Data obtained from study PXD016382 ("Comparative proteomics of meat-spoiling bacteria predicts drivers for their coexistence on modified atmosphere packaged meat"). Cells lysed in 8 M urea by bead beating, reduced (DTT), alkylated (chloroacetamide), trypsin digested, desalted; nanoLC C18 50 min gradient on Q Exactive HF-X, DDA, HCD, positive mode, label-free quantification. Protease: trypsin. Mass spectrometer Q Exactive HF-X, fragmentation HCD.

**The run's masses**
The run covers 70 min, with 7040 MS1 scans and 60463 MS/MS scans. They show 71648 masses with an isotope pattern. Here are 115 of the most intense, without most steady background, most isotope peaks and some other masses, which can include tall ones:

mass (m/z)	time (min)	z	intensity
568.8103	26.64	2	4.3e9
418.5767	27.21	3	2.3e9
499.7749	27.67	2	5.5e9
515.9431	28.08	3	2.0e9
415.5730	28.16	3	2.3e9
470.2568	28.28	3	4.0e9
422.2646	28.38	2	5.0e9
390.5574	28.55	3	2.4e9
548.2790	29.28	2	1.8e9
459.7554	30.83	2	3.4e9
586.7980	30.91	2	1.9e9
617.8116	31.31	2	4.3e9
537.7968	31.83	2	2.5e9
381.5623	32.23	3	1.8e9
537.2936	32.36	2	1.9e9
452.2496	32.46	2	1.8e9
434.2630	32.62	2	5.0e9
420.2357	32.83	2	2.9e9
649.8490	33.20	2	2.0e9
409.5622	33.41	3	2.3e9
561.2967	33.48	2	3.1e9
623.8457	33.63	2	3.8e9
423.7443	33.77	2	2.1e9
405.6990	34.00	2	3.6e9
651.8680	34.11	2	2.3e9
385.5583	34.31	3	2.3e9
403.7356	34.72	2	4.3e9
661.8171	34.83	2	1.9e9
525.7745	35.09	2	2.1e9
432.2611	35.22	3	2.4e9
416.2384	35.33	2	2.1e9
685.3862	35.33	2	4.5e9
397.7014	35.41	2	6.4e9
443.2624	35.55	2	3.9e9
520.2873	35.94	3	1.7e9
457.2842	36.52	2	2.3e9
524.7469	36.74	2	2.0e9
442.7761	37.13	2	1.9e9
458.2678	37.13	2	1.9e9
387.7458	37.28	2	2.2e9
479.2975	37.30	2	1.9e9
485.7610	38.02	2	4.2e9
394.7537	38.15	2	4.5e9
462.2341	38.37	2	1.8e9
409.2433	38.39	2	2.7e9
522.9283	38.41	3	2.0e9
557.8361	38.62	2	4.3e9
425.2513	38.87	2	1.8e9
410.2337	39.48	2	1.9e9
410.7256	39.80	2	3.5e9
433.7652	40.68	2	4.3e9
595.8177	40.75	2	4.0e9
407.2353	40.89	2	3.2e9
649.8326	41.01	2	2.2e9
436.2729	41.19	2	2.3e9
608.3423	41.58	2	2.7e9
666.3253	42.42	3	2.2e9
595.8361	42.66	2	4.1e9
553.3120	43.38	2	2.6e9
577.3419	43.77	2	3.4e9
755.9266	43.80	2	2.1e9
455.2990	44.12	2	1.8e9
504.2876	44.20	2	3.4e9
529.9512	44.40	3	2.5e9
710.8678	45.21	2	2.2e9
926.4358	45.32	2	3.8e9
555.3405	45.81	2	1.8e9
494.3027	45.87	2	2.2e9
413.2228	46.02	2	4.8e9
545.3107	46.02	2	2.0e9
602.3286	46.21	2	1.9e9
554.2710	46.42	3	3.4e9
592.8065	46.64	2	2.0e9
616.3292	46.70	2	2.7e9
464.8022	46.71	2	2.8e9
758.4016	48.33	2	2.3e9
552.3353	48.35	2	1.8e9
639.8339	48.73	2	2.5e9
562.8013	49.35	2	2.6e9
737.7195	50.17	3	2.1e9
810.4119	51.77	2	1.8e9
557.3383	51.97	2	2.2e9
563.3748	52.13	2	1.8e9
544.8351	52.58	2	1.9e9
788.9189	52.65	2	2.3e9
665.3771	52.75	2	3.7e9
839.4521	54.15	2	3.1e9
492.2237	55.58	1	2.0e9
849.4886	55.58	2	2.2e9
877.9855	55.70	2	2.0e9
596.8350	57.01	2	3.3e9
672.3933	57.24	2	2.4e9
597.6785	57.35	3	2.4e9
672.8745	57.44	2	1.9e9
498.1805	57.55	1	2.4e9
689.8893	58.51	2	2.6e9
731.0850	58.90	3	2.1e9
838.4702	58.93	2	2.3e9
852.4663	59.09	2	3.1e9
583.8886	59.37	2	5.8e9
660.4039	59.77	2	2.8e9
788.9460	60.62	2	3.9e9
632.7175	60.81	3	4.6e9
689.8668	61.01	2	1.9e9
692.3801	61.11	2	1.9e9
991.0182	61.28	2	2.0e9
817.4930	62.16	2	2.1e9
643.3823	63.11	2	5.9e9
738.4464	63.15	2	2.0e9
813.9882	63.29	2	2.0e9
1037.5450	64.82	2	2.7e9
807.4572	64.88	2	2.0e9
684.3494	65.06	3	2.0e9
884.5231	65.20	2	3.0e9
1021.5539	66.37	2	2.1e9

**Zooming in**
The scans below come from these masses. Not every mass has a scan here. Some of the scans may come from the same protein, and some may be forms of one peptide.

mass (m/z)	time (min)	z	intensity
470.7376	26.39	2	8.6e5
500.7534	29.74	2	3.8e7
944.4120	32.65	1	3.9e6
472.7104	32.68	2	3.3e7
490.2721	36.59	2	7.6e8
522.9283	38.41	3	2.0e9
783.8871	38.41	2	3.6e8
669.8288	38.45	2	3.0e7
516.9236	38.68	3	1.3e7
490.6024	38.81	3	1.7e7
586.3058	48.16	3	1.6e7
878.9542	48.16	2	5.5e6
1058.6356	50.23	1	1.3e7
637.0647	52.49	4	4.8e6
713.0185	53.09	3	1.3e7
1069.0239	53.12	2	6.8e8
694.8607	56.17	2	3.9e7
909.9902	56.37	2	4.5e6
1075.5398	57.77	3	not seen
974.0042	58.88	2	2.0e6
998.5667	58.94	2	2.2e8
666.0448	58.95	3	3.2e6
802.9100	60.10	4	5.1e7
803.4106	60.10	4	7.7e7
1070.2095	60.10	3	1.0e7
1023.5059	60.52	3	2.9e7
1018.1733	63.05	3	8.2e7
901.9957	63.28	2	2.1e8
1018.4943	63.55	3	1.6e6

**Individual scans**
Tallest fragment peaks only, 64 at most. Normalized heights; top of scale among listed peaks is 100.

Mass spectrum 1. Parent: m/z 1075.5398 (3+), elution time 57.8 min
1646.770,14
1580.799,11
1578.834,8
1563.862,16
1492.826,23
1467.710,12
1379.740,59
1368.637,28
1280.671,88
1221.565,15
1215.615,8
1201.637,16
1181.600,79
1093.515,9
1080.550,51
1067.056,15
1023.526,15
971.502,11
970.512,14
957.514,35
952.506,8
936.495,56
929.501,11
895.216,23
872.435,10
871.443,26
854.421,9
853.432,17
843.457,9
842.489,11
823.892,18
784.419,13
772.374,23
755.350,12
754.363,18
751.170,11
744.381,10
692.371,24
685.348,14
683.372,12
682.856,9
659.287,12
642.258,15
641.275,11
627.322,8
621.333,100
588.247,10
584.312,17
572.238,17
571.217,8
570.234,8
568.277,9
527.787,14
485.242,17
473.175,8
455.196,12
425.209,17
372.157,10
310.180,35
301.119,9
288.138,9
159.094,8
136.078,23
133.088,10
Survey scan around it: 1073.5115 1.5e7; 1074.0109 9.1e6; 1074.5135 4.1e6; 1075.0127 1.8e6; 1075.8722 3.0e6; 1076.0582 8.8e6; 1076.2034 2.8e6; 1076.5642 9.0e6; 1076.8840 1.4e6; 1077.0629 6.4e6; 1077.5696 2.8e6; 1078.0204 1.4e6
Interpreted peaks:
mz,ion
1093.52,y9
1646.77,y14
823.89,y14 2+
842.49,b8
957.51,b9 +D
527.79,b10 2+ +P
1201.64,b11 +F
682.86,b12 2+ +Y
1578.83,b14 +LT
136.08,Y immonium
Interpretation: RSESGVIIDPFYLTPDNQVFDAEHLM(+15.99)SK (90%)

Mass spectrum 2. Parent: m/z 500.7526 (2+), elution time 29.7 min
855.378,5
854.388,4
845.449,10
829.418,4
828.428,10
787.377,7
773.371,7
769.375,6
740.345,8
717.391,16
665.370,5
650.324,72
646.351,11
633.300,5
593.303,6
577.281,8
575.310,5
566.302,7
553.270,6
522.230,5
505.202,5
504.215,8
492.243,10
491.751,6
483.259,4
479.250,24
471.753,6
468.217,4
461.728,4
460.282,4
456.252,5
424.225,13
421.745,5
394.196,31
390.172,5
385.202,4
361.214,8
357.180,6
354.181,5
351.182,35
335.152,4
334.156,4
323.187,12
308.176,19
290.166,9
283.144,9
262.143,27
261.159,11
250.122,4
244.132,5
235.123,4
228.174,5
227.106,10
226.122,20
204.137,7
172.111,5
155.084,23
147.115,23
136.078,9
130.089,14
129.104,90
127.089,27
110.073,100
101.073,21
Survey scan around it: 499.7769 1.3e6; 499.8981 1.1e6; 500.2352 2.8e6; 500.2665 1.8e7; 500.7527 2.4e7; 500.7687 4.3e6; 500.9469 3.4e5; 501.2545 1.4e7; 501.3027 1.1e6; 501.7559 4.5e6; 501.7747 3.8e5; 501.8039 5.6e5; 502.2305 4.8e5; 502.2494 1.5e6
Interpreted peaks:
mz,ion
147.12,y1 +K
261.16,y2 +N
424.23,y3 +Y
553.27,y4 +E
650.32,y5 +P
787.38,y6 +H
394.20,y6 2+
351.18,b3 +(+43.01)-GIH
577.28,b5 +PE
740.35,b6 +Y
854.39,b7 +N
129.10,y1-H2O
130.09,y1-NH3
244.13,y2-NH3
633.30,y5-NH3
769.38,y6-H2O
323.19,a3
491.75,parent-H2O 2+
492.24,parent-NH3 2+
227.11,internal PE
235.12,internal HP
390.17,internal PEY
504.22,internal PEYN
110.07,H immonium
136.08,Y immonium
Interpretation: (+43.01)-GIHPEYNK (85%)

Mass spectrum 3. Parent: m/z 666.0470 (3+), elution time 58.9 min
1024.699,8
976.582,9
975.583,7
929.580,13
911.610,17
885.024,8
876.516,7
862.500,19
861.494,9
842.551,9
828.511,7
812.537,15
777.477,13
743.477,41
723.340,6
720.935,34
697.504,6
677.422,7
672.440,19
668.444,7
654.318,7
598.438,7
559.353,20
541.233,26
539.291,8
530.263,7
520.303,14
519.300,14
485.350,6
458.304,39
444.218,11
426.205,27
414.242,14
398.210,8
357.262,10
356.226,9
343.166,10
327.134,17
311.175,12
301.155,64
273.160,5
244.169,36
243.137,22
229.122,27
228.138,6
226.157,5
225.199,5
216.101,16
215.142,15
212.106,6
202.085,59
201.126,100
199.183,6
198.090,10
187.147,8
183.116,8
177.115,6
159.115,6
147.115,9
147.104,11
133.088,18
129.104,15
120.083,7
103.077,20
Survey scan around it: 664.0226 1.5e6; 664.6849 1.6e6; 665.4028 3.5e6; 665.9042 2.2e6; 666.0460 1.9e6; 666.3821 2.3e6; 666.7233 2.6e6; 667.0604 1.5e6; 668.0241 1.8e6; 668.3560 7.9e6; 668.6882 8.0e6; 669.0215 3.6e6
Interpreted peaks:
mz,ion
147.12,y1 +K
458.30,y4 +PTL
559.35,y5 +T
672.44,y6 +L
743.48,y7 +A
842.55,y8 +V
929.58,y9 +S
202.09,b2 +SN
301.16,b3 +V
414.24,b4 +L
129.10,y1-H2O
723.34,b7-NH3
273.16,a3
327.13,internal PND
426.21,internal PNDV
541.23,internal PNDVD
654.32,internal PNDVDL
Interpretation: SNVLPNDVDLSVALTPTLK (99%)

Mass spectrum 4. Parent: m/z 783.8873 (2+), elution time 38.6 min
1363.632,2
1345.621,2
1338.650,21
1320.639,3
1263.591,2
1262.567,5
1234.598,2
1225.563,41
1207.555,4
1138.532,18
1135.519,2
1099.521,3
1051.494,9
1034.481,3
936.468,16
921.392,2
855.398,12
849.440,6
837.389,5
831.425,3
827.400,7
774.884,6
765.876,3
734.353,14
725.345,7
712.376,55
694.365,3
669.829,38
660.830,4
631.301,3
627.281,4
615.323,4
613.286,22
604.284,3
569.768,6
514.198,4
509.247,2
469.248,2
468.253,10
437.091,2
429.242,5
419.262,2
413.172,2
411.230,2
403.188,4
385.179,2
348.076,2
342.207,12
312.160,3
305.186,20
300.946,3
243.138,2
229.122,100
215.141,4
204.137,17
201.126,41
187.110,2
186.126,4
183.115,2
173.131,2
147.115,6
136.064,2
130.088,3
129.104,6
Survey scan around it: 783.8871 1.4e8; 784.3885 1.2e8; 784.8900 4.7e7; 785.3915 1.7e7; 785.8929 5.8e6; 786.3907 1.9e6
Interpreted peaks:
mz,ion
147.12,y1 +K
204.14,y2 +G
305.19,y3 +T
468.25,y4 +Y
615.32,y5 +F
712.38,y6 +P
849.44,y7 +H
936.47,y8 +S
1051.49,y9 +D
1138.53,y10 +S
569.77,y10 2+
1225.56,y11 +S
613.29,y11 2+
1338.65,y12 +I
669.83,y12 2+
734.35,y13 2+ +E
229.12,b2 +VE
342.21,b3 +I
429.24,b4 +S
631.30,b6 +SD
855.40,b8 +SH
1099.52,b10 +PF
1363.63,b12 +YT
129.10,y1-H2O
130.09,y1-NH3
186.13,y2-H2O
187.11,y2-NH3
694.37,y6-H2O
831.43,y7-H2O
1034.48,y9-NH3
1207.56,y11-H2O
604.28,y11-H2O 2+
1320.64,y12-H2O
660.83,y12-H2O 2+
725.35,y13-H2O 2+
411.23,b4-H2O
837.39,b8-H2O
1345.62,b12-H2O
201.13,a2
827.40,a8
774.88,parent-H2O 2+
215.14,internal EI-CO
243.14,internal EI
403.19,internal ISSD
509.25,internal PFYT
Interpretation: VEISSDSHPFYTGK (99%)

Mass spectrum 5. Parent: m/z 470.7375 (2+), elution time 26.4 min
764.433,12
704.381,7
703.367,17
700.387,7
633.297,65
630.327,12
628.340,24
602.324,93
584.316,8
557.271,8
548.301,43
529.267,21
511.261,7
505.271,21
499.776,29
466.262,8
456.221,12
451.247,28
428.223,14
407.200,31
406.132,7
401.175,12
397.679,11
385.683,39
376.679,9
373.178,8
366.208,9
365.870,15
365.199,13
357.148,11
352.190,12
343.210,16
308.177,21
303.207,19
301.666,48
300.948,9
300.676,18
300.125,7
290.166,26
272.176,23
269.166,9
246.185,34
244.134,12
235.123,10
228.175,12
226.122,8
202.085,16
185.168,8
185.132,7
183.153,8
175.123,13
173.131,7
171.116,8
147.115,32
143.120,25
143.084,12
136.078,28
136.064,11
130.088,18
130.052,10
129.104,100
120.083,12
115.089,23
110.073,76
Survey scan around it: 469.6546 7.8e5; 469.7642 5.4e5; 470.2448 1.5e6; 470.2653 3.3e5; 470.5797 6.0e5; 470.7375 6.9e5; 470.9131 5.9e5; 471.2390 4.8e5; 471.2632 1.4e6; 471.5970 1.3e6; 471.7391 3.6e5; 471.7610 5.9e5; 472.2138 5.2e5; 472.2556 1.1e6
Interpreted peaks:
mz,ion
147.12,y1 +K
244.13,y2 +N(-17.03)
407.20,y3 +Y
633.30,y5 +PE
385.68,y6 2+ +H
171.12,b2 +GI
308.18,b3 +H
397.68,b7 2+
129.10,y1-H2O
130.09,y1-NH3
226.12,y2-H2O
376.68,y6-H2O 2+
290.17,b3-H2O
143.12,a2
110.07,H immonium
136.08,Y immonium
Interpretation: GIHPEYN(-17.03)K (70%)

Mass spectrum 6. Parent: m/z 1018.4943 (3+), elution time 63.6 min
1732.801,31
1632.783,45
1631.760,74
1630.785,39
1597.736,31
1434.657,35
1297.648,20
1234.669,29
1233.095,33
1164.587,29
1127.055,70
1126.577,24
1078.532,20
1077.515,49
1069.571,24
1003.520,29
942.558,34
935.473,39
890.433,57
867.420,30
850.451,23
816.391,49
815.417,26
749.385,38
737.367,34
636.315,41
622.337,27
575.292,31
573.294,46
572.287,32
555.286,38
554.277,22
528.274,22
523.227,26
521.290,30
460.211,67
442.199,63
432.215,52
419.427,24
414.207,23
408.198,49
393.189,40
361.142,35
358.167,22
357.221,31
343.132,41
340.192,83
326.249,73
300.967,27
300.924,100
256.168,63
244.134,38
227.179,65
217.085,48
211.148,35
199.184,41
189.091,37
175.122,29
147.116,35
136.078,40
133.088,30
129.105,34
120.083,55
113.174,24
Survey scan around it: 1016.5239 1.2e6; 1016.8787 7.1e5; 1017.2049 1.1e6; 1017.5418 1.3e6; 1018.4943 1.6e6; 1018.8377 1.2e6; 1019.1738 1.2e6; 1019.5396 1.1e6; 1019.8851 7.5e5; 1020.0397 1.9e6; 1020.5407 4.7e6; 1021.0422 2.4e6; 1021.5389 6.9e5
Interpreted peaks:
mz,ion
147.12,y1 +K
815.42,y7
1077.52,y9 +FD
1631.76,y14
816.39,y14 2+
1732.80,y15 +T
1078.53,y18 2+ +FYL
1127.06,y19 2+ +P
1297.65,y22 2+ +IID
217.09,b2 +SE
361.14,b4 +SG
460.21,b5 +V
573.29,b6 +I
129.11,y1-H2O
343.13,b4-H2O
442.20,b5-H2O
555.29,b6-H2O
189.09,a2
432.22,a5
244.13,internal SGV
326.25,internal VII
357.22,internal SGVI
408.20,internal PFY
523.23,internal DPFY
622.34,internal PFYLT
120.08,F immonium
136.08,Y immonium
Interpretation: SESGVIIDPFYLTPDN(+0.98)QVFDAEHLMSK (80%) or SESGVIIDPFYLTPDNQ(+0.98)VFDAEHLMSK (5%)
Localization is not certain.

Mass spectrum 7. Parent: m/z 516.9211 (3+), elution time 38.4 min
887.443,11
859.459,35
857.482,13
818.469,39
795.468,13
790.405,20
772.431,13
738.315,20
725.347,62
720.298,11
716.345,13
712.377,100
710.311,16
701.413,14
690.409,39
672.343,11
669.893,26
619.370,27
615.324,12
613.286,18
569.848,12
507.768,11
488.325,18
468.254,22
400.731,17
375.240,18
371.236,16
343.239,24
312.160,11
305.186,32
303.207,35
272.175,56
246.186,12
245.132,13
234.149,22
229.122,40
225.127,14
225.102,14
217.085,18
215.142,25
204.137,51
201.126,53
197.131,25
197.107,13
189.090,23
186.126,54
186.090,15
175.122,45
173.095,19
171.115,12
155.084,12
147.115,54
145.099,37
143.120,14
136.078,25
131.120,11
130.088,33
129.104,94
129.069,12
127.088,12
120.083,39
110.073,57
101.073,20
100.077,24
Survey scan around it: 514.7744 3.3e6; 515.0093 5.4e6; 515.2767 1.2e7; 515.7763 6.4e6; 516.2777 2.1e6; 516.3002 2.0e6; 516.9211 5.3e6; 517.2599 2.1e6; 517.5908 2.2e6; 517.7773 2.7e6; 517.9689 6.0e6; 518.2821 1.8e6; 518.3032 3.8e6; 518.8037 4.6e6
Interpreted peaks:
mz,ion
147.12,y1 +K
204.14,y2 +G
305.19,y3 +T
468.25,y4 +Y
615.32,y5 +F
712.38,y6 +P
725.35,y13 2+
229.12,b2 +VE
613.29,b6
129.10,y1-H2O
130.09,y1-NH3
186.13,y2-H2O
716.35,y13-H2O 2+
201.13,a2
110.07,H immonium
120.08,F immonium
136.08,Y immonium
Interpretation: VEISSD(-18.01)SHPFYTGK (25%) or VEISS(-18.01)DSHPFYTGK (20%) or VEIS(-18.01)SDSHPFYTGK (20%) or VEISSDS(-18.01)HPFYTGK (20%)
Localization is not certain.

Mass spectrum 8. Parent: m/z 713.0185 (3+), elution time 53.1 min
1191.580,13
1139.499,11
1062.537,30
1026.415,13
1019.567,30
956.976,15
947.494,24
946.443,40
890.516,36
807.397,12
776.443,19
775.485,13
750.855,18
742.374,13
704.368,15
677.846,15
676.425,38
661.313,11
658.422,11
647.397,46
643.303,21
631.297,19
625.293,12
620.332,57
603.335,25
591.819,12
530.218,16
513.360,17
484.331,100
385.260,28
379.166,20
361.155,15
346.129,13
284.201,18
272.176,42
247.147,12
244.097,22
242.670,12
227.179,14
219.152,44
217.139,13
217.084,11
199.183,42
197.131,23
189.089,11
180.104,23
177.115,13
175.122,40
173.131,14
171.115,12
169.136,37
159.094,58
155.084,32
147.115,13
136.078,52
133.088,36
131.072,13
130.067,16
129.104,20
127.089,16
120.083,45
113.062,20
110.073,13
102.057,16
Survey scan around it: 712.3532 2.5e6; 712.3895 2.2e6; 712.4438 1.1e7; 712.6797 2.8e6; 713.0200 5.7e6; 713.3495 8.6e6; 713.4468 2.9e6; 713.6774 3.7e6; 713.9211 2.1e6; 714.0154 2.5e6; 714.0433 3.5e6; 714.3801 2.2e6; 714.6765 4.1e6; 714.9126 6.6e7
Interpreted peaks:
mz,ion
175.12,y1 +R
484.33,y4 +PVI
242.67,y4 2+
647.40,y5 +Y
776.44,y6 +E
1062.54,y9 +DGN
1191.58,y10 +E
189.09,b2 +TS
661.31,b6
530.22,b5-H2O
643.30,b6-H2O
742.37,b7-H2O
346.13,internal SEE
102.06,E immonium
136.08,Y immonium
159.09,W immonium
Interpretation: TSEETIVWEDGNEYPVIR (99%)

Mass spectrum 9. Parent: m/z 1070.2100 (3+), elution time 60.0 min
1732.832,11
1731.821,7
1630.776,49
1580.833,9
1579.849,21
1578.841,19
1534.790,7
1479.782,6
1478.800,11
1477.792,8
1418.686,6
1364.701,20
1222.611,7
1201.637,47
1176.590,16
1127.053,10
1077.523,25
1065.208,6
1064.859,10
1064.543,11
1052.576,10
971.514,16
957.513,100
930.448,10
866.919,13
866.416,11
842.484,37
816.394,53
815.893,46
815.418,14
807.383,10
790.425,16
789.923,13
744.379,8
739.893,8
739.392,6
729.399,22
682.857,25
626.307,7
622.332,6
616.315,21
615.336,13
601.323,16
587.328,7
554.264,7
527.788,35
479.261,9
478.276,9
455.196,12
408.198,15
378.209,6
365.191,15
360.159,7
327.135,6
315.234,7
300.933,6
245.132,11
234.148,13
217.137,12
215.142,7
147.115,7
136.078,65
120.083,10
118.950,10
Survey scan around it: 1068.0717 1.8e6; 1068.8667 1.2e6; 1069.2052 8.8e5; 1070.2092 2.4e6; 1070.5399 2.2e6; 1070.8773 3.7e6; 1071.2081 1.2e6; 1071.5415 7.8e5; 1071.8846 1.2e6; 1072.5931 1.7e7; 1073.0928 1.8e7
Against scan 1, the neutral mass is about 15.99 Da lighter. The peaks in common include that scan's b8, b9, b10 2+, b11, b12 2+ and b14. Shifted by that mass, divided by the ion's charge: that scan's y9 to 1077.52, y14 to 1630.78, y14 2+ to 815.89.
Interpreted peaks:
mz,ion
147.12,y1 +K
234.15,y2 +S
365.19,y3 +M
478.28,y4 +L
615.34,y5 +H
744.38,y6 +E
815.42,y7 +A
930.45,y8 +D
1077.52,y9 +F
1176.59,y10 +V
1418.69,y12 +NQ
1630.78,y14 +PD
815.89,y14 2+
1731.82,y15 +T
866.42,y15 2+
616.32,b6
729.40,b7 +I
842.48,b8 +I
957.51,b9 +D
479.26,b9 2+
527.79,b10 2+ +P
1201.64,b11 +F
601.32,b11 2+
1364.70,b12 +Y
682.86,b12 2+
1477.79,b13 +L
739.39,b13 2+
1578.84,b14 +T
789.92,b14 2+
807.38,y14-NH3 2+
215.14,internal LT
217.14,internal PF-CO
245.13,internal PF
327.14,internal PDN
360.16,internal DPF
378.21,internal YLT
408.20,internal PFY
455.20,internal PDNQ
554.26,internal PDNQV
622.33,internal PFYLT
120.08,F immonium
136.08,Y immonium
739.89,b13 2+ M+1
790.43,b14 2+ M+1
816.39,y14 2+ M+1
866.92,y15 2+ M+1
1478.80,b13 M+1
1579.85,b14 M+1
1732.83,y15 M+1
Interpretation: RSESGVIIDPFYLTPDNQVFDAEHLMSK (99%)

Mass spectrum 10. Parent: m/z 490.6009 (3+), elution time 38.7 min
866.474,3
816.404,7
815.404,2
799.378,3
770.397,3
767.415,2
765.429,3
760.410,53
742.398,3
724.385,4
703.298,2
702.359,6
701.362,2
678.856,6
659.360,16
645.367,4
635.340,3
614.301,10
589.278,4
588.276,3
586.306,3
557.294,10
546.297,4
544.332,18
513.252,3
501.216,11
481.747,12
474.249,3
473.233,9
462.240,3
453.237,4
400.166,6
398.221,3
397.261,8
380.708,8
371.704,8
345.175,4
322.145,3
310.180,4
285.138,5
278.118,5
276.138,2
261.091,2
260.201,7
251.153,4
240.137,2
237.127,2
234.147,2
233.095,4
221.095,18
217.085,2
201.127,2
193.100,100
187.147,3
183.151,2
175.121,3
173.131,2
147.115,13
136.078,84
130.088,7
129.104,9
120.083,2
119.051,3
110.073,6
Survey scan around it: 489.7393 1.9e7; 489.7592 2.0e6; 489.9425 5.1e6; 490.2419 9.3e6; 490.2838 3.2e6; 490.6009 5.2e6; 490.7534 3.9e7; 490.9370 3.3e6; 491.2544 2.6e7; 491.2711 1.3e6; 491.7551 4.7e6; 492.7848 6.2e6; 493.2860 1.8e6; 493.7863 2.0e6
Interpreted peaks:
mz,ion
175.12,y1 +R
345.18,y5 2+
557.29,y9 2+
635.34,y11 2+ +GV
678.86,y12 2+ +S
201.13,b2 +IS
240.14,b3-H2O
173.13,a2
Interpretation: ISGVPIVN(+0.98)NREDR (35%)

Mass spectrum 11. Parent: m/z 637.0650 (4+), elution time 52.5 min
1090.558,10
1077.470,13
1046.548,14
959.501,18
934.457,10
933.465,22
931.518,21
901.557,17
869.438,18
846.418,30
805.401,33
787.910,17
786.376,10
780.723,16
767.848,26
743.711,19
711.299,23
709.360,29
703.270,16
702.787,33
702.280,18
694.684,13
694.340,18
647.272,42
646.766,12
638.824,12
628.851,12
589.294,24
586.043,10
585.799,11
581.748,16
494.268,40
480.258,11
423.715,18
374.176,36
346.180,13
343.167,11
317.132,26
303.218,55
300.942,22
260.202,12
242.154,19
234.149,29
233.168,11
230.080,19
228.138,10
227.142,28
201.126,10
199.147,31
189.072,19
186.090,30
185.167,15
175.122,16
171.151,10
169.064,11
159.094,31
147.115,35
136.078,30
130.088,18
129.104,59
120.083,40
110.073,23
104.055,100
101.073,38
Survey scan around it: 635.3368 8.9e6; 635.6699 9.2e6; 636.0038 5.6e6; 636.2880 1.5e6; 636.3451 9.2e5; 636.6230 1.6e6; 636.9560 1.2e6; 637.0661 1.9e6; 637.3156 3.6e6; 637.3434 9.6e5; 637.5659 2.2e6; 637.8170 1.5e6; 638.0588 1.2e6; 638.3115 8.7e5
Interpreted peaks:
mz,ion
147.12,y1 +K
234.15,y2 +S
494.27,y4 +PY
709.36,y6 +SQ
846.42,y7 +H
423.72,y7 2+
959.50,y8 +L
480.26,y8 2+
1090.56,y9 +M
638.82,y10 2+ +W
787.91,y13 2+ +GIQ
869.44,y14 2+ +Y
694.68,y17 3+ +TDK
743.71,y18 3+ +F
805.40,y20 3+ +GQ
189.07,b2 +MG
317.13,b3 +Q
129.10,y1-H2O
130.09,y1-NH3
346.18,y6-H2O 2+
694.34,y11-NH3 2+
186.09,internal GQ
242.15,internal IQ
101.07,Q immonium
104.06,M immonium
110.07,H immonium
120.08,F immonium
136.08,Y immonium
159.09,W immonium
Interpretation: MGQFTDKYGIQWMLHSQPYSK (99%)

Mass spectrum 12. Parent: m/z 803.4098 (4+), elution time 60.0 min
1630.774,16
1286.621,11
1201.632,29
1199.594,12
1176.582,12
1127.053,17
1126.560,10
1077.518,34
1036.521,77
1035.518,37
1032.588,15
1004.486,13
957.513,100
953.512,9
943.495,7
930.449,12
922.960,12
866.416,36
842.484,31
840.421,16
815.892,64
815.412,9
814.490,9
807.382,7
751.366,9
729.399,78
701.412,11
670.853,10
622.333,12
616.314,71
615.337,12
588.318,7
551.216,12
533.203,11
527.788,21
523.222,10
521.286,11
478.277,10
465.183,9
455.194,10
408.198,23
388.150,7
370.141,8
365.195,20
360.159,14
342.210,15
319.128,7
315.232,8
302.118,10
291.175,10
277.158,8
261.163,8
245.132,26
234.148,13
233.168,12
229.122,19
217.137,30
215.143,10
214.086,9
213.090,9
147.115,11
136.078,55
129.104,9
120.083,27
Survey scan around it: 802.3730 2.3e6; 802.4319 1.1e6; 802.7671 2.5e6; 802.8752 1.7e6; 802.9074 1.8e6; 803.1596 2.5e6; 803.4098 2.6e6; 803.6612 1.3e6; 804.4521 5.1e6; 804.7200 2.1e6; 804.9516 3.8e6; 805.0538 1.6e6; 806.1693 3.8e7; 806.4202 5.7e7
Interpreted peaks:
mz,ion
147.12,y1 +K
234.15,y2 +S
478.28,y4 +LM
615.34,y5 +H
815.41,y7 +AE
930.45,y8 +D
1077.52,y9 +F
1176.58,y10 +V
1630.77,y14
815.89,y14 2+
866.42,y15 2+ +T
922.96,y16 2+ +L
1004.49,y17 2+ +Y
1126.56,y19 2+ +PF
751.37,y19 3+
616.31,b6
729.40,b7 +I
842.48,b8 +I
957.51,b9 +D
527.79,b10 2+ +P
1201.63,b11 +F
129.10,y1-H2O
807.38,y14-NH3 2+
588.32,a6
814.49,a8
213.09,internal DP
215.14,internal LT
217.14,internal PF-CO
229.12,internal ID
245.13,internal PF
277.16,internal YL
342.21,internal IID
360.16,internal DPF
408.20,internal PFY
455.19,internal PDNQ
521.29,internal PFYL
622.33,internal PFYLT
120.08,F immonium
136.08,Y immonium
1127.05,y19 2+ M+1
Interpretation: RSESGVIIDPFYLTPDNQVFDAEHLMSK isolated at M+2 (99%)

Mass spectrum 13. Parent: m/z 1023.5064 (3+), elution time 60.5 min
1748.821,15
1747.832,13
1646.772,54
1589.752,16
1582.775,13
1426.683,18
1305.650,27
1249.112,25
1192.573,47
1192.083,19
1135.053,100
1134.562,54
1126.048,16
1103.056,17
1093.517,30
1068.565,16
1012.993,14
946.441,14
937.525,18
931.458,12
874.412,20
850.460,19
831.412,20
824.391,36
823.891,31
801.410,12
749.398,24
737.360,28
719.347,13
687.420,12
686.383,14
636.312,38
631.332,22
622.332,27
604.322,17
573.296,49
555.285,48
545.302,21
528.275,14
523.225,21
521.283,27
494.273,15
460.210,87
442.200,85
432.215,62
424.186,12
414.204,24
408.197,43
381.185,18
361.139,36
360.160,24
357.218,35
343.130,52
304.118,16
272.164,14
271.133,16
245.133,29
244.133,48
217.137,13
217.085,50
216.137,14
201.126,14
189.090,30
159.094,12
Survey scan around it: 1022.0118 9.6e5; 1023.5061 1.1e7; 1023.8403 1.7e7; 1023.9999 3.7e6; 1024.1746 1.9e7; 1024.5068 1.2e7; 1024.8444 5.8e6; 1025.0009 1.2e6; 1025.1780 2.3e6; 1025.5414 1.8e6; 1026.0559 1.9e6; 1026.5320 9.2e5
Relative to scan 1, this peptide measures about 156.10 Da lighter. Recurring here: that scan's y9, y14 and y14 2+. Moved by the same mass: scan 1's b8 to 686.38 (b7 here), b9 to 801.41 (b8 here).
Interpreted peaks:
mz,ion
381.19,y3 +M(+15.99)SK
494.27,y4 +L
631.33,y5 +H
831.41,y7 +AE
946.44,y8 +D
1093.52,y9 +F
1192.57,y10 +V
1646.77,y14
823.89,y14 2+
1747.83,y15 +T
874.41,y15 2+
1134.56,y19 2+
217.09,b2 +SE
304.12,b3 +S
361.14,b4 +G
460.21,b5 +V
573.30,b6 +I
686.38,b7 +I
801.41,b8 +D
216.14,y2-H2O
1582.78,y14-CH4SO
1126.05,y19-NH3 2+
343.13,b4-H2O
442.20,b5-H2O
555.29,b6-H2O
189.09,a2
432.22,a5
545.30,a6
217.14,internal PF-CO
244.13,internal SGV
245.13,internal PF
357.22,internal SGVI
360.16,internal DPF
408.20,internal PFY
521.28,internal PFYL
523.23,internal DPFY
622.33,internal PFYLT
824.39,y14 2+ M+1
1748.82,y15 M+1
Interpretation: SESGVIIDPFYLTPDNQVFDAEHLM(+15.99)SK (99%)
Probably co-isolated: TVAWYDNEMSYTAQLVR (2+), giving b2 201.13, b3 272.16, y6 687.42, y8 937.53, y9 1068.57, y12 1426.68, y13 1589.75

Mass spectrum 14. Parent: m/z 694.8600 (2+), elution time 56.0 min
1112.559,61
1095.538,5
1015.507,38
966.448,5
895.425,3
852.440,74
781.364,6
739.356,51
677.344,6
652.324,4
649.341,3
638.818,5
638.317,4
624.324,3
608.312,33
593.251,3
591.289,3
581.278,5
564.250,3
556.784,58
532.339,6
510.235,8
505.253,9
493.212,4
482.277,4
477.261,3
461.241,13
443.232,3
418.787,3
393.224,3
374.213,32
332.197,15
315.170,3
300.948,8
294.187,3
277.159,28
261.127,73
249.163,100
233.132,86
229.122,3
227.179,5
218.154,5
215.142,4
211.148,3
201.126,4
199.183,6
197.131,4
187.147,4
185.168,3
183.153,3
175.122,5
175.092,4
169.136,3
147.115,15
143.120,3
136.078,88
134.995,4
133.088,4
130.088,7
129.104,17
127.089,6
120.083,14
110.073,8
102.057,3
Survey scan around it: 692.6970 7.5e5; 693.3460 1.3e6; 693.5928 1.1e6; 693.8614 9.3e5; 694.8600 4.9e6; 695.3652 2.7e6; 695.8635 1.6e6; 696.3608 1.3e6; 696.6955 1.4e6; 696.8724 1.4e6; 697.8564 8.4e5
Interpreted peaks:
mz,ion
147.12,y1 +K
218.15,y2 +A
332.20,y3 +N
461.24,y4 +E
608.31,y5 +F
739.36,y6 +M
852.44,y7 +L
1015.51,y8 +Y
1112.56,y9 +P
556.78,y9 2+
638.32,y10 2+ +Y
277.16,b2 +IY
374.21,b3 +P
129.10,y1-H2O
130.09,y1-NH3
201.13,y2-NH3
315.17,y3-NH3
443.23,y4-H2O
591.29,y5-NH3
1095.54,y9-NH3
249.16,a2
233.13,internal YP-CO
261.13,internal YP
505.25,internal PYLM
652.32,internal PYLMF
102.06,E immonium
120.08,F immonium
136.08,Y immonium
638.82,y10 2+ M+1
Interpretation: IYPYLMFENAK (99%)

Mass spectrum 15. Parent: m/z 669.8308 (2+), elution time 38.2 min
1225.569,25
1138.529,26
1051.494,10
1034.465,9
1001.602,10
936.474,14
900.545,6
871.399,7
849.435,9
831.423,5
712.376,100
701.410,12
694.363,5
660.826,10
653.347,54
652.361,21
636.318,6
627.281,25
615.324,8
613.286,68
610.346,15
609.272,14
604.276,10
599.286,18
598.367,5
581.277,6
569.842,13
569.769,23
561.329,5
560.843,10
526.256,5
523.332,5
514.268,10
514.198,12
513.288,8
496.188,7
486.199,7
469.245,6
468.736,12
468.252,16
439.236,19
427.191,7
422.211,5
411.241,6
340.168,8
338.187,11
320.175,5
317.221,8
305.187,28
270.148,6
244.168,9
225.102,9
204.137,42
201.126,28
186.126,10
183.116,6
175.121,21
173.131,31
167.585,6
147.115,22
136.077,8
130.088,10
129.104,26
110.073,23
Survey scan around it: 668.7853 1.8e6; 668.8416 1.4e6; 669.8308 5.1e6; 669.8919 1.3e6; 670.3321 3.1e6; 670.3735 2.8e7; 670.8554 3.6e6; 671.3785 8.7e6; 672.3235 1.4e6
Relative to scan 4, the neutral mass is about 228.11 Da lighter. The two peak together, so the shorter may have broken off the longer in the ion source. Shared peaks include scan 4's y6, y7, y8, y9, y10, y10 2+, y11 and y11 2+. Shifted by that mass: scan 4's b4 to 201.13 (b2 here), b8 to 627.28 (b6 here), b10 to 871.40 (b8 here).
Interpreted peaks:
mz,ion
147.12,y1 +K
204.14,y2 +G
305.19,y3 +T
468.25,y4 +Y
615.32,y5 +F
712.38,y6 +P
849.44,y7 +H
936.47,y8 +S
468.74,y8 2+
1051.49,y9 +D
526.26,y9 2+
1138.53,y10 +S
569.77,y10 2+
1225.57,y11 +S
613.29,y11 2+
201.13,b2 +IS
627.28,b6
871.40,b8 +PF
1034.47,b9 +Y
129.10,y1-H2O
130.09,y1-NH3
186.13,y2-H2O
694.36,y6-H2O
831.42,y7-H2O
604.28,y11-H2O 2+
183.12,b2-H2O
270.15,b3-H2O
609.27,b6-H2O
173.13,a2
599.29,a6
660.83,parent-H2O 2+
225.10,internal SH
110.07,H immonium
136.08,Y immonium
Interpretation: ISSDSHPFYTGK (99%)

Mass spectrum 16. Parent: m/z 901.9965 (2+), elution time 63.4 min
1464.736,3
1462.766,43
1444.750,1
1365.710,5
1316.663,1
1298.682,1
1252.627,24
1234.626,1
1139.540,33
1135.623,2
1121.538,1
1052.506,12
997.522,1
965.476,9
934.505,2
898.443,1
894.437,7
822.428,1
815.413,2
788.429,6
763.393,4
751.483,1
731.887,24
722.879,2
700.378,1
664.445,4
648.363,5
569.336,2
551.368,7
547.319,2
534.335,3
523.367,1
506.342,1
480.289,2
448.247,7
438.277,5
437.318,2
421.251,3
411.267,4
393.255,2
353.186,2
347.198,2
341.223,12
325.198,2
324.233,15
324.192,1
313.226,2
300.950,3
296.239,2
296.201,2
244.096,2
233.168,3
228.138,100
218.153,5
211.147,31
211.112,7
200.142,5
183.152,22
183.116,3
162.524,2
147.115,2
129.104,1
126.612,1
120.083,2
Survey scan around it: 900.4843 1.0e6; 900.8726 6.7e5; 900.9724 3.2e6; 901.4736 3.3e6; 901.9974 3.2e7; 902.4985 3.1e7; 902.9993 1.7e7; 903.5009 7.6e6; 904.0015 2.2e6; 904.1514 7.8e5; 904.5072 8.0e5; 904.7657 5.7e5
Interpreted peaks:
mz,ion
147.12,y1 +K
218.15,y2 +A
347.20,y3 +E
448.25,y4 +T
547.32,y5 +V
648.36,y6 +T
763.39,y7 +D
894.44,y8 +M
965.48,y9 +A
1052.51,y10 +S
1139.54,y11 +S
1252.63,y12 +I
1365.71,y13 +I
1462.77,y14 +P
731.89,y14 2+
788.43,y15 2+ +I
228.14,b2 +LN
341.22,b3 +I
438.28,b4 +P
551.37,b5 +I
664.45,b6 +I
751.48,b7 +S
129.10,y1-H2O
1121.54,y11-H2O
1234.63,y12-H2O
1444.75,y14-H2O
722.88,y14-H2O 2+
211.11,b2-NH3
324.19,b3-NH3
421.25,b4-NH3
534.34,b5-NH3
200.14,a2
313.23,a3
523.37,a5
183.15,internal IP-CO
211.15,internal IP
324.23,internal IPI
411.27,internal PIIS
437.32,internal IPII
569.34,internal PIISSA
Interpretation: LNIPIISSAMDTVTEAK (99%)

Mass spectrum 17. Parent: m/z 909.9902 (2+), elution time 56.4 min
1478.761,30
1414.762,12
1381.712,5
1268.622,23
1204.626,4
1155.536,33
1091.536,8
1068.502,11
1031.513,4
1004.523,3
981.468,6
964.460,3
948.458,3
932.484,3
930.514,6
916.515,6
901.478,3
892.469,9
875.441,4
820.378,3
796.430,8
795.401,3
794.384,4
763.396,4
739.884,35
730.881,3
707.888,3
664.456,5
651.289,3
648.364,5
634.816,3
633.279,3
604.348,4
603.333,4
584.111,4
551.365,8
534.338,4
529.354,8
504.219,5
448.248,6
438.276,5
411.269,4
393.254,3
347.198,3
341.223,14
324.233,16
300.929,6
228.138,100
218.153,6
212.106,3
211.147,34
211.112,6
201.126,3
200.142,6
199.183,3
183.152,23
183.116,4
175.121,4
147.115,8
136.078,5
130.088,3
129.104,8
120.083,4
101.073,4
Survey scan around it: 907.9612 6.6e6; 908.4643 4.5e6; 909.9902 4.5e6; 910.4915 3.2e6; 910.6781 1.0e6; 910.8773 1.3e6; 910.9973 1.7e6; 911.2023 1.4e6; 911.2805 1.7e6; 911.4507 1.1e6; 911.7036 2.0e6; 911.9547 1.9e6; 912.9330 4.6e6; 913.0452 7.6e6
Relative to scan 16, the neutral mass is about 15.99 Da heavier. Shared peaks include scan 16's b5, b6, y1, y2, y3, y4, y6 and y7. Moved by the same mass: that scan's y9 to 981.47, y10 to 1068.50, y11 to 1155.54, y12 to 1268.62, y13 to 1381.71.
Interpreted peaks:
mz,ion
147.12,y1 +K
218.15,y2 +A
347.20,y3 +E
448.25,y4 +T
648.36,y6 +TV
763.40,y7 +D
981.47,y9 +AM(+15.99)
1068.50,y10 +S
1155.54,y11 +S
1268.62,y12 +I
634.82,y12 2+
1381.71,y13 +I
1478.76,y14 +P
739.88,y14 2+
796.43,y15 2+ +I
228.14,b2 +LN
341.22,b3 +I
438.28,b4 +P
551.37,b5 +I
664.46,b6 +I
129.10,y1-H2O
130.09,y1-NH3
201.13,y2-NH3
1091.54,y11-CH4SO
1204.63,y12-CH4SO
1414.76,y14-CH4SO
707.89,y14-CH4SO 2+
730.88,y14-H2O 2+
211.11,b2-NH3
534.34,b5-NH3
200.14,a2
901.48,parent-NH3 2+
183.15,internal IP-CO
211.15,internal IP
324.23,internal IPI
411.27,internal PIIS
Interpretation: LNIPIISSAM(+15.99)DTVTEAK (99%)

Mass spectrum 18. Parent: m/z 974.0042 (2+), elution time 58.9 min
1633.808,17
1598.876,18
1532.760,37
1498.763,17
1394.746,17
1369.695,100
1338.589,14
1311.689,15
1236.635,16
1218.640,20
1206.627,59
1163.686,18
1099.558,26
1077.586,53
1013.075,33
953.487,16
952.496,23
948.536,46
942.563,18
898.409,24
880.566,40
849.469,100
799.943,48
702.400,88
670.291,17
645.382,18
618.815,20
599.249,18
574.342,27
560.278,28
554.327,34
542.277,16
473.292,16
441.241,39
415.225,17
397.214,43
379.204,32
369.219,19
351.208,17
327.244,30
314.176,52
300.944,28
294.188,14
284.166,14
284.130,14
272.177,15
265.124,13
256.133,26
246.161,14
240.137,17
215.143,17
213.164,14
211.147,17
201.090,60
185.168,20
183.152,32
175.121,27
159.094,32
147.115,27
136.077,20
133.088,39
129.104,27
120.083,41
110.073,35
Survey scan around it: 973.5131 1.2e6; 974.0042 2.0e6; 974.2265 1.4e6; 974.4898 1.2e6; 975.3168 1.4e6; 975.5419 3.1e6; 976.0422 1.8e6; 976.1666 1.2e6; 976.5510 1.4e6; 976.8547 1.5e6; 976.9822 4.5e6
Interpreted peaks:
mz,ion
175.12,y1 +R
246.16,y2 +A
473.29,y4 +NI
574.34,y5 +T
645.38,y6 +A
702.40,y7 +G
849.47,y8 +F
948.54,y9 +V
1077.59,y10 +E
1206.63,y11 +E
1369.70,y12 +Y
1532.76,y13 +Y
1633.81,y14 +T
201.09,b2 +EA
314.18,b3 +L
415.23,b4 +T
397.21,b4-H2O
560.28,b5-H2O
215.14,internal LT
265.12,internal TY
120.08,F immonium
136.08,Y immonium
Interpretation: EALTYYEEVFGATNIAR (90%)

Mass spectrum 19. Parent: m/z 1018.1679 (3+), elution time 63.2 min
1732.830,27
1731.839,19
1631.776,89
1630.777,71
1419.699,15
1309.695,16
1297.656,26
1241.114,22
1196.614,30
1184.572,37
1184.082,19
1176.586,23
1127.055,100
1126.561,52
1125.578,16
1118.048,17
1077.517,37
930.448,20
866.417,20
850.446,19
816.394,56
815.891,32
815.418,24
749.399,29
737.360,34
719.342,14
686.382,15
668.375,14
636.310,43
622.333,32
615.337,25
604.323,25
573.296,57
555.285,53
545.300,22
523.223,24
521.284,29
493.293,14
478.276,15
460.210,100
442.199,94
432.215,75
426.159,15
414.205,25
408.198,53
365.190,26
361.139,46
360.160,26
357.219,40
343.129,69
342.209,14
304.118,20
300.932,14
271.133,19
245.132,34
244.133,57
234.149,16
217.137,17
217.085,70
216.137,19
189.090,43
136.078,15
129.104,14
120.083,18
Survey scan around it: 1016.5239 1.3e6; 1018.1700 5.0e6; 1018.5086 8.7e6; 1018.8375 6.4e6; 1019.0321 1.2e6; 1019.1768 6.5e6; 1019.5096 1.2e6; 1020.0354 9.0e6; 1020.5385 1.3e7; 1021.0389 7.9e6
Against scan 13, this peptide measures about 16.02 Da lighter. The peaks in common include scan 13's b2, b3, b4, b5, b6 and b7. Moved by the same mass, divided by the ion's charge: that scan's y9 to 1077.52, y14 to 1630.78, y14 2+ to 815.89, y15 2+ to 866.42, y19 2+ to 1126.56.
Interpreted peaks:
mz,ion
234.15,y2 +SK
365.19,y3 +M
478.28,y4 +L
615.34,y5 +H
815.42,y7 +AE
930.45,y8 +D
1077.52,y9 +F
1176.59,y10 +V
1630.78,y14
815.89,y14 2+
866.42,y15 2+ +T
1126.56,y19 2+
217.09,b2 +SE
304.12,b3 +S
361.14,b4 +G
460.21,b5 +V
573.30,b6 +I
686.38,b7 +I
129.10,y1-H2O
216.14,y2-H2O
1118.05,y19-NH3 2+
343.13,b4-H2O
442.20,b5-H2O
555.29,b6-H2O
668.38,b7-H2O
1731.84,b16-NH3
189.09,a2
432.22,a5
545.30,a6
217.14,internal PF-CO
244.13,internal SGV
245.13,internal PF
342.21,internal IID
357.22,internal SGVI
360.16,internal DPF
408.20,internal PFY
521.28,internal PFYL
523.22,internal DPFY
622.33,internal PFYLT
120.08,F immonium
136.08,Y immonium
816.39,y14 2+ M+1
1127.06,y19 2+ M+1
1631.78,y14 M+1
1732.83,b16-NH3 M+1
Interpretation: SESGVIIDPFYLTPDNQVFDAEHLMSK (90%)

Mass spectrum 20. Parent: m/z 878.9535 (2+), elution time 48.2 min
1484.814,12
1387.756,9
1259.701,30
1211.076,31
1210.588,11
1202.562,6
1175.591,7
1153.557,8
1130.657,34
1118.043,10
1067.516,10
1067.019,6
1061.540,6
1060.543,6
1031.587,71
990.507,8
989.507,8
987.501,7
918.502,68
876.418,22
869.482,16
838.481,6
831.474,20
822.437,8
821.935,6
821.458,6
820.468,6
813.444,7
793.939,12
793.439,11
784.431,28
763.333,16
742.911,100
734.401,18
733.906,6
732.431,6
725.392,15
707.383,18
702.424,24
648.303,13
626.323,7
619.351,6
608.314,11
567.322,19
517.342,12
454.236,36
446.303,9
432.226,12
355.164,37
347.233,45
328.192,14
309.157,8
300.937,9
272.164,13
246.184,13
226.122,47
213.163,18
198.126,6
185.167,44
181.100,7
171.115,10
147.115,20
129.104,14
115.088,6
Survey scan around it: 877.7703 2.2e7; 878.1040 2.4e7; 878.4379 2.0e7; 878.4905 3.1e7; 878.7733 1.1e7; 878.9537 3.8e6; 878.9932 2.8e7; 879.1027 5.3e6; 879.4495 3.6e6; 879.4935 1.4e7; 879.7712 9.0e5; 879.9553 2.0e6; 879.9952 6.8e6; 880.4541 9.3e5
Interpreted peaks:
mz,ion
147.12,y1 +K
246.18,y2 +V
347.23,y3 +T
619.35,y6 +ASN
732.43,y7 +L
129.10,y1-H2O
115.09,a2
Interpretation: AADDFYDKVLASNTVK (90%)
Probably co-isolated: IGTPQEVLSEGQAVTVK (2+), giving b2 171.12, b3 272.16, y4 446.30, y5 517.34, b6 626.32, y7 702.42, b7 725.39, b8 838.48, y9 918.50, y10 1031.59, y11 1130.66, y12 1259.70, y13 1387.76, y14 1484.81

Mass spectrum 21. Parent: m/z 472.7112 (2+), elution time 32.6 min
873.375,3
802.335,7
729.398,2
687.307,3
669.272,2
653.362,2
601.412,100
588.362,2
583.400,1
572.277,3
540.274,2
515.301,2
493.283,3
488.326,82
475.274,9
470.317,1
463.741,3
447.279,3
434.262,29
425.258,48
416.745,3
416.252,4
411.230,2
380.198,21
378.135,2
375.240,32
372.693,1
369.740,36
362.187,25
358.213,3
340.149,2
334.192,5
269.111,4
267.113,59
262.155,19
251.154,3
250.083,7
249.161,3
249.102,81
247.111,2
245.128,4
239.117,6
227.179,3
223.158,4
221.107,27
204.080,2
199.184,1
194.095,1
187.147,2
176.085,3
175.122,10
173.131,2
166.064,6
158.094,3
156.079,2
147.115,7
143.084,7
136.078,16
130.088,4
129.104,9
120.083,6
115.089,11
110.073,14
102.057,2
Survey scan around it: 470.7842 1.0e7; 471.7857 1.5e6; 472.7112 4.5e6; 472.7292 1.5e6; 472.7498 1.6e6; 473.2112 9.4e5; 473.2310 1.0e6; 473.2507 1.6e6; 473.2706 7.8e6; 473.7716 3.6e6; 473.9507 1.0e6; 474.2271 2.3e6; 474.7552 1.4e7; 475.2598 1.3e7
Interpreted peaks:
mz,ion
147.12,y1 +K
572.28,y4 +FYD
687.31,y5 +D
802.34,y6 +D
873.38,y7 +A
143.08,b2 +AA
129.10,y1-H2O
130.09,y1-NH3
115.09,a2
120.08,F immonium
136.08,Y immonium
Interpretation: AADDFYDK (90%)

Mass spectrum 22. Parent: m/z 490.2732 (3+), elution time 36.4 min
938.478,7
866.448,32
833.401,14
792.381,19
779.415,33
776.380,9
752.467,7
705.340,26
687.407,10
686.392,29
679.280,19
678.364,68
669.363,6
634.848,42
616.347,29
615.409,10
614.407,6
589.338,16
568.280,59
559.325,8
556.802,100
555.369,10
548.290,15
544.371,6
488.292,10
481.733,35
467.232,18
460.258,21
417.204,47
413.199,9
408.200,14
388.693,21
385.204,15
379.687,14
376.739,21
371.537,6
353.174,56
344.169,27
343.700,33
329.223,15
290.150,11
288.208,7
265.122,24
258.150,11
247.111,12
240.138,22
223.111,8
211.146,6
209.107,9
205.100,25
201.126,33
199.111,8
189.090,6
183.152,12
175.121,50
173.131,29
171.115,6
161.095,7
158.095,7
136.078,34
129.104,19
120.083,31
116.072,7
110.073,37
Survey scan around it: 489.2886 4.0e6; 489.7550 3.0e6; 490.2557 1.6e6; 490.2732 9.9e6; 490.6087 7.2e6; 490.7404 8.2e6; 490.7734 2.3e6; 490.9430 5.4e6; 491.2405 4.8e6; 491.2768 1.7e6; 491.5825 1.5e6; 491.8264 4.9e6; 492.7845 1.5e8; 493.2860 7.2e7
Interpreted peaks:
mz,ion
175.12,y1 +R
290.15,y2 +D
556.80,y9 2+
634.85,y11 2+ +GV
678.36,y12 2+ +S
201.13,b2 +IS
258.15,b3 +G
158.10,y1-NH3
548.29,y9-NH3 2+
669.36,y12-H2O 2+
240.14,b3-H2O
173.13,a2
Interpretation: ISGVPIVNNREDR (85%)

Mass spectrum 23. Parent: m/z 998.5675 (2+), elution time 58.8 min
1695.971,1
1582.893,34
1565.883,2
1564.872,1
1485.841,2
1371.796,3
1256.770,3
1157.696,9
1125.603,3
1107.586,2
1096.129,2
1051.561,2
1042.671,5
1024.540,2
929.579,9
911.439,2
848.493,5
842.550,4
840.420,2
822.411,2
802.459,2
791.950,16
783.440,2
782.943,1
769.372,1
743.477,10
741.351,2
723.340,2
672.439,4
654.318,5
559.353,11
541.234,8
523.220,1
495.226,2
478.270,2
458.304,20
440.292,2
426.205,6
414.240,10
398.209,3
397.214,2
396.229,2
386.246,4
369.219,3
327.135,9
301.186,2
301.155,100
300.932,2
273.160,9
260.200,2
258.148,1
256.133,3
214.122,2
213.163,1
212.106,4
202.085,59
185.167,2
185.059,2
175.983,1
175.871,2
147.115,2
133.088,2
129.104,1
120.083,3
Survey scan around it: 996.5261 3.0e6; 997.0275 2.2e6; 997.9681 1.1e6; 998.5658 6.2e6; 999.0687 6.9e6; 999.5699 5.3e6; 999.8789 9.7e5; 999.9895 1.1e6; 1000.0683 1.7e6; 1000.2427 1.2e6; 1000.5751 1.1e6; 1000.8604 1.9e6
The same neutral mass as scan 3, at another charge and at about the same time. The peaks in common include scan 3's b4, y1, y4, y5, y6, y7, y8 and y9.
Interpreted peaks:
mz,ion
147.12,y1 +K
260.20,y2 +L
458.30,y4 +PT
559.35,y5 +T
672.44,y6 +L
743.48,y7 +A
842.55,y8 +V
929.58,y9 +S
1042.67,y10 +L
1157.70,y11 +D
1256.77,y12 +V
1371.80,y13 +D
1485.84,y14 +N
1582.89,y15 +P
791.95,y15 2+
1695.97,y16 +L
848.49,y16 2+
202.09,b2 +SN
301.16,b3 +V
414.24,b4 +L
129.10,y1-H2O
440.29,y4-H2O
1564.87,y15-H2O
782.94,y15-H2O 2+
783.44,y15-NH3 2+
185.06,b2-NH3
396.23,b4-H2O
397.21,b4-NH3
723.34,b7-NH3
822.41,b8-NH3
273.16,a3
386.25,a4
185.17,internal VL-CO
212.11,internal PN
213.16,internal VL
214.12,internal NV
258.15,internal SVA
327.14,internal PND
426.21,internal PNDV
541.23,internal PNDVD
654.32,internal PNDVDL
1565.88,y15-H2O M+1
Interpretation: SNVLPNDVDLSVALTPTLK (99%)

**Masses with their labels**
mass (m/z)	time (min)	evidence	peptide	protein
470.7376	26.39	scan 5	GIHPEYN(-17.03)K (uncertain)	rpmE2, if the peptide is right
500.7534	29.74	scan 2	(+43.01)-GIHPEYNK	rpmE2
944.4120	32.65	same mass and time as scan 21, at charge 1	AADDFYDK	PhnB-like domain-containing protein (A0A2X0QXM4)
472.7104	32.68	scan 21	AADDFYDK	PhnB-like domain-containing protein (A0A2X0QXM4)
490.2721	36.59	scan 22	ISGVPIVNNREDR	guaB
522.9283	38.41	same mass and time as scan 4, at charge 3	VEISSDSHPFYTGK	rpmE2
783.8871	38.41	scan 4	VEISSDSHPFYTGK	rpmE2
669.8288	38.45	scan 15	ISSDSHPFYTGK	rpmE2
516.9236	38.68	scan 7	VEISSD(-18.01)SHPFYTGK (site uncertain)	rpmE2
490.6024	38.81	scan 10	ISGVPIVN(+0.98)NREDR (only a guess)	guaB, if the peptide is right
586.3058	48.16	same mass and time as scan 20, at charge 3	AADDFYDKVLASNTVK	PhnB-like domain-containing protein (A0A2X0QXM4)
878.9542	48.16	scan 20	AADDFYDKVLASNTVK	PhnB-like domain-containing protein (A0A2X0QXM4)
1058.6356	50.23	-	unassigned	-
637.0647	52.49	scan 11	MGQFTDKYGIQWMLHSQPYSK	PhnB-like domain-containing protein (A0A2X0QXM4)
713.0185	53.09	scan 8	TSEETIVWEDGNEYPVIR	rpmE2
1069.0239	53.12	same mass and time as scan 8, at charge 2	TSEETIVWEDGNEYPVIR	rpmE2
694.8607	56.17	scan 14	IYPYLMFENAK	PhnB-like domain-containing protein (A0A2X0QXM4)
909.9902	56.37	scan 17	LNIPIISSAM(+15.99)DTVTEAK	guaB
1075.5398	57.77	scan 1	RSESGVIIDPFYLTPDNQVFDAEHLM(+15.99)SK	guaB
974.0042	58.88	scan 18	EALTYYEEVFGATNIAR	PhnB-like domain-containing protein (A0A2X0QXM4)
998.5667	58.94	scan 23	SNVLPNDVDLSVALTPTLK	guaB
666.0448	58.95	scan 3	SNVLPNDVDLSVALTPTLK	guaB
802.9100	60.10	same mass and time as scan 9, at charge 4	RSESGVIIDPFYLTPDNQVFDAEHLMSK	guaB
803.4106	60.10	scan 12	RSESGVIIDPFYLTPDNQVFDAEHLMSK isolated at M+2	guaB
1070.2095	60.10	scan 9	RSESGVIIDPFYLTPDNQVFDAEHLMSK	guaB
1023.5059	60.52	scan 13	SESGVIIDPFYLTPDNQVFDAEHLM(+15.99)SK	guaB
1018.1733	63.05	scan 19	SESGVIIDPFYLTPDNQVFDAEHLMSK	guaB
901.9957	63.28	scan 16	LNIPIISSAMDTVTEAK	guaB
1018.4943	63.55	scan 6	SESGVIIDPFYLTPDN(+0.98)QVFDAEHLMSK (site uncertain)	guaB

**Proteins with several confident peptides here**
- Scans 1, 3, 6, 9, 12, 13, 16, 17, 19, 22 and 23: 5 peptides of Inosine-5'-monophosphate dehydrogenase (guaB, A0A1D2KFH5). These scans cover residues 23-58, 90-117 and 120-132 of its 491 residues. Scan 10 may belong here too.
- Scans 2, 4, 7, 8 and 15: 4 peptides of Large ribosomal subunit protein bL31B (rpmE2, A0A1D2LJ72). These scans cover residues 4-11 and 30-61 of its 81 residues. Scan 5 may belong here too.
- Scans 11, 14, 18, 20 and 21: 5 peptides of PhnB-like domain-containing protein (BTBSAS_10222, A0A2X0QXM4). These scans cover residues 5-32, 98-113 and 127-147 of its 151 residues.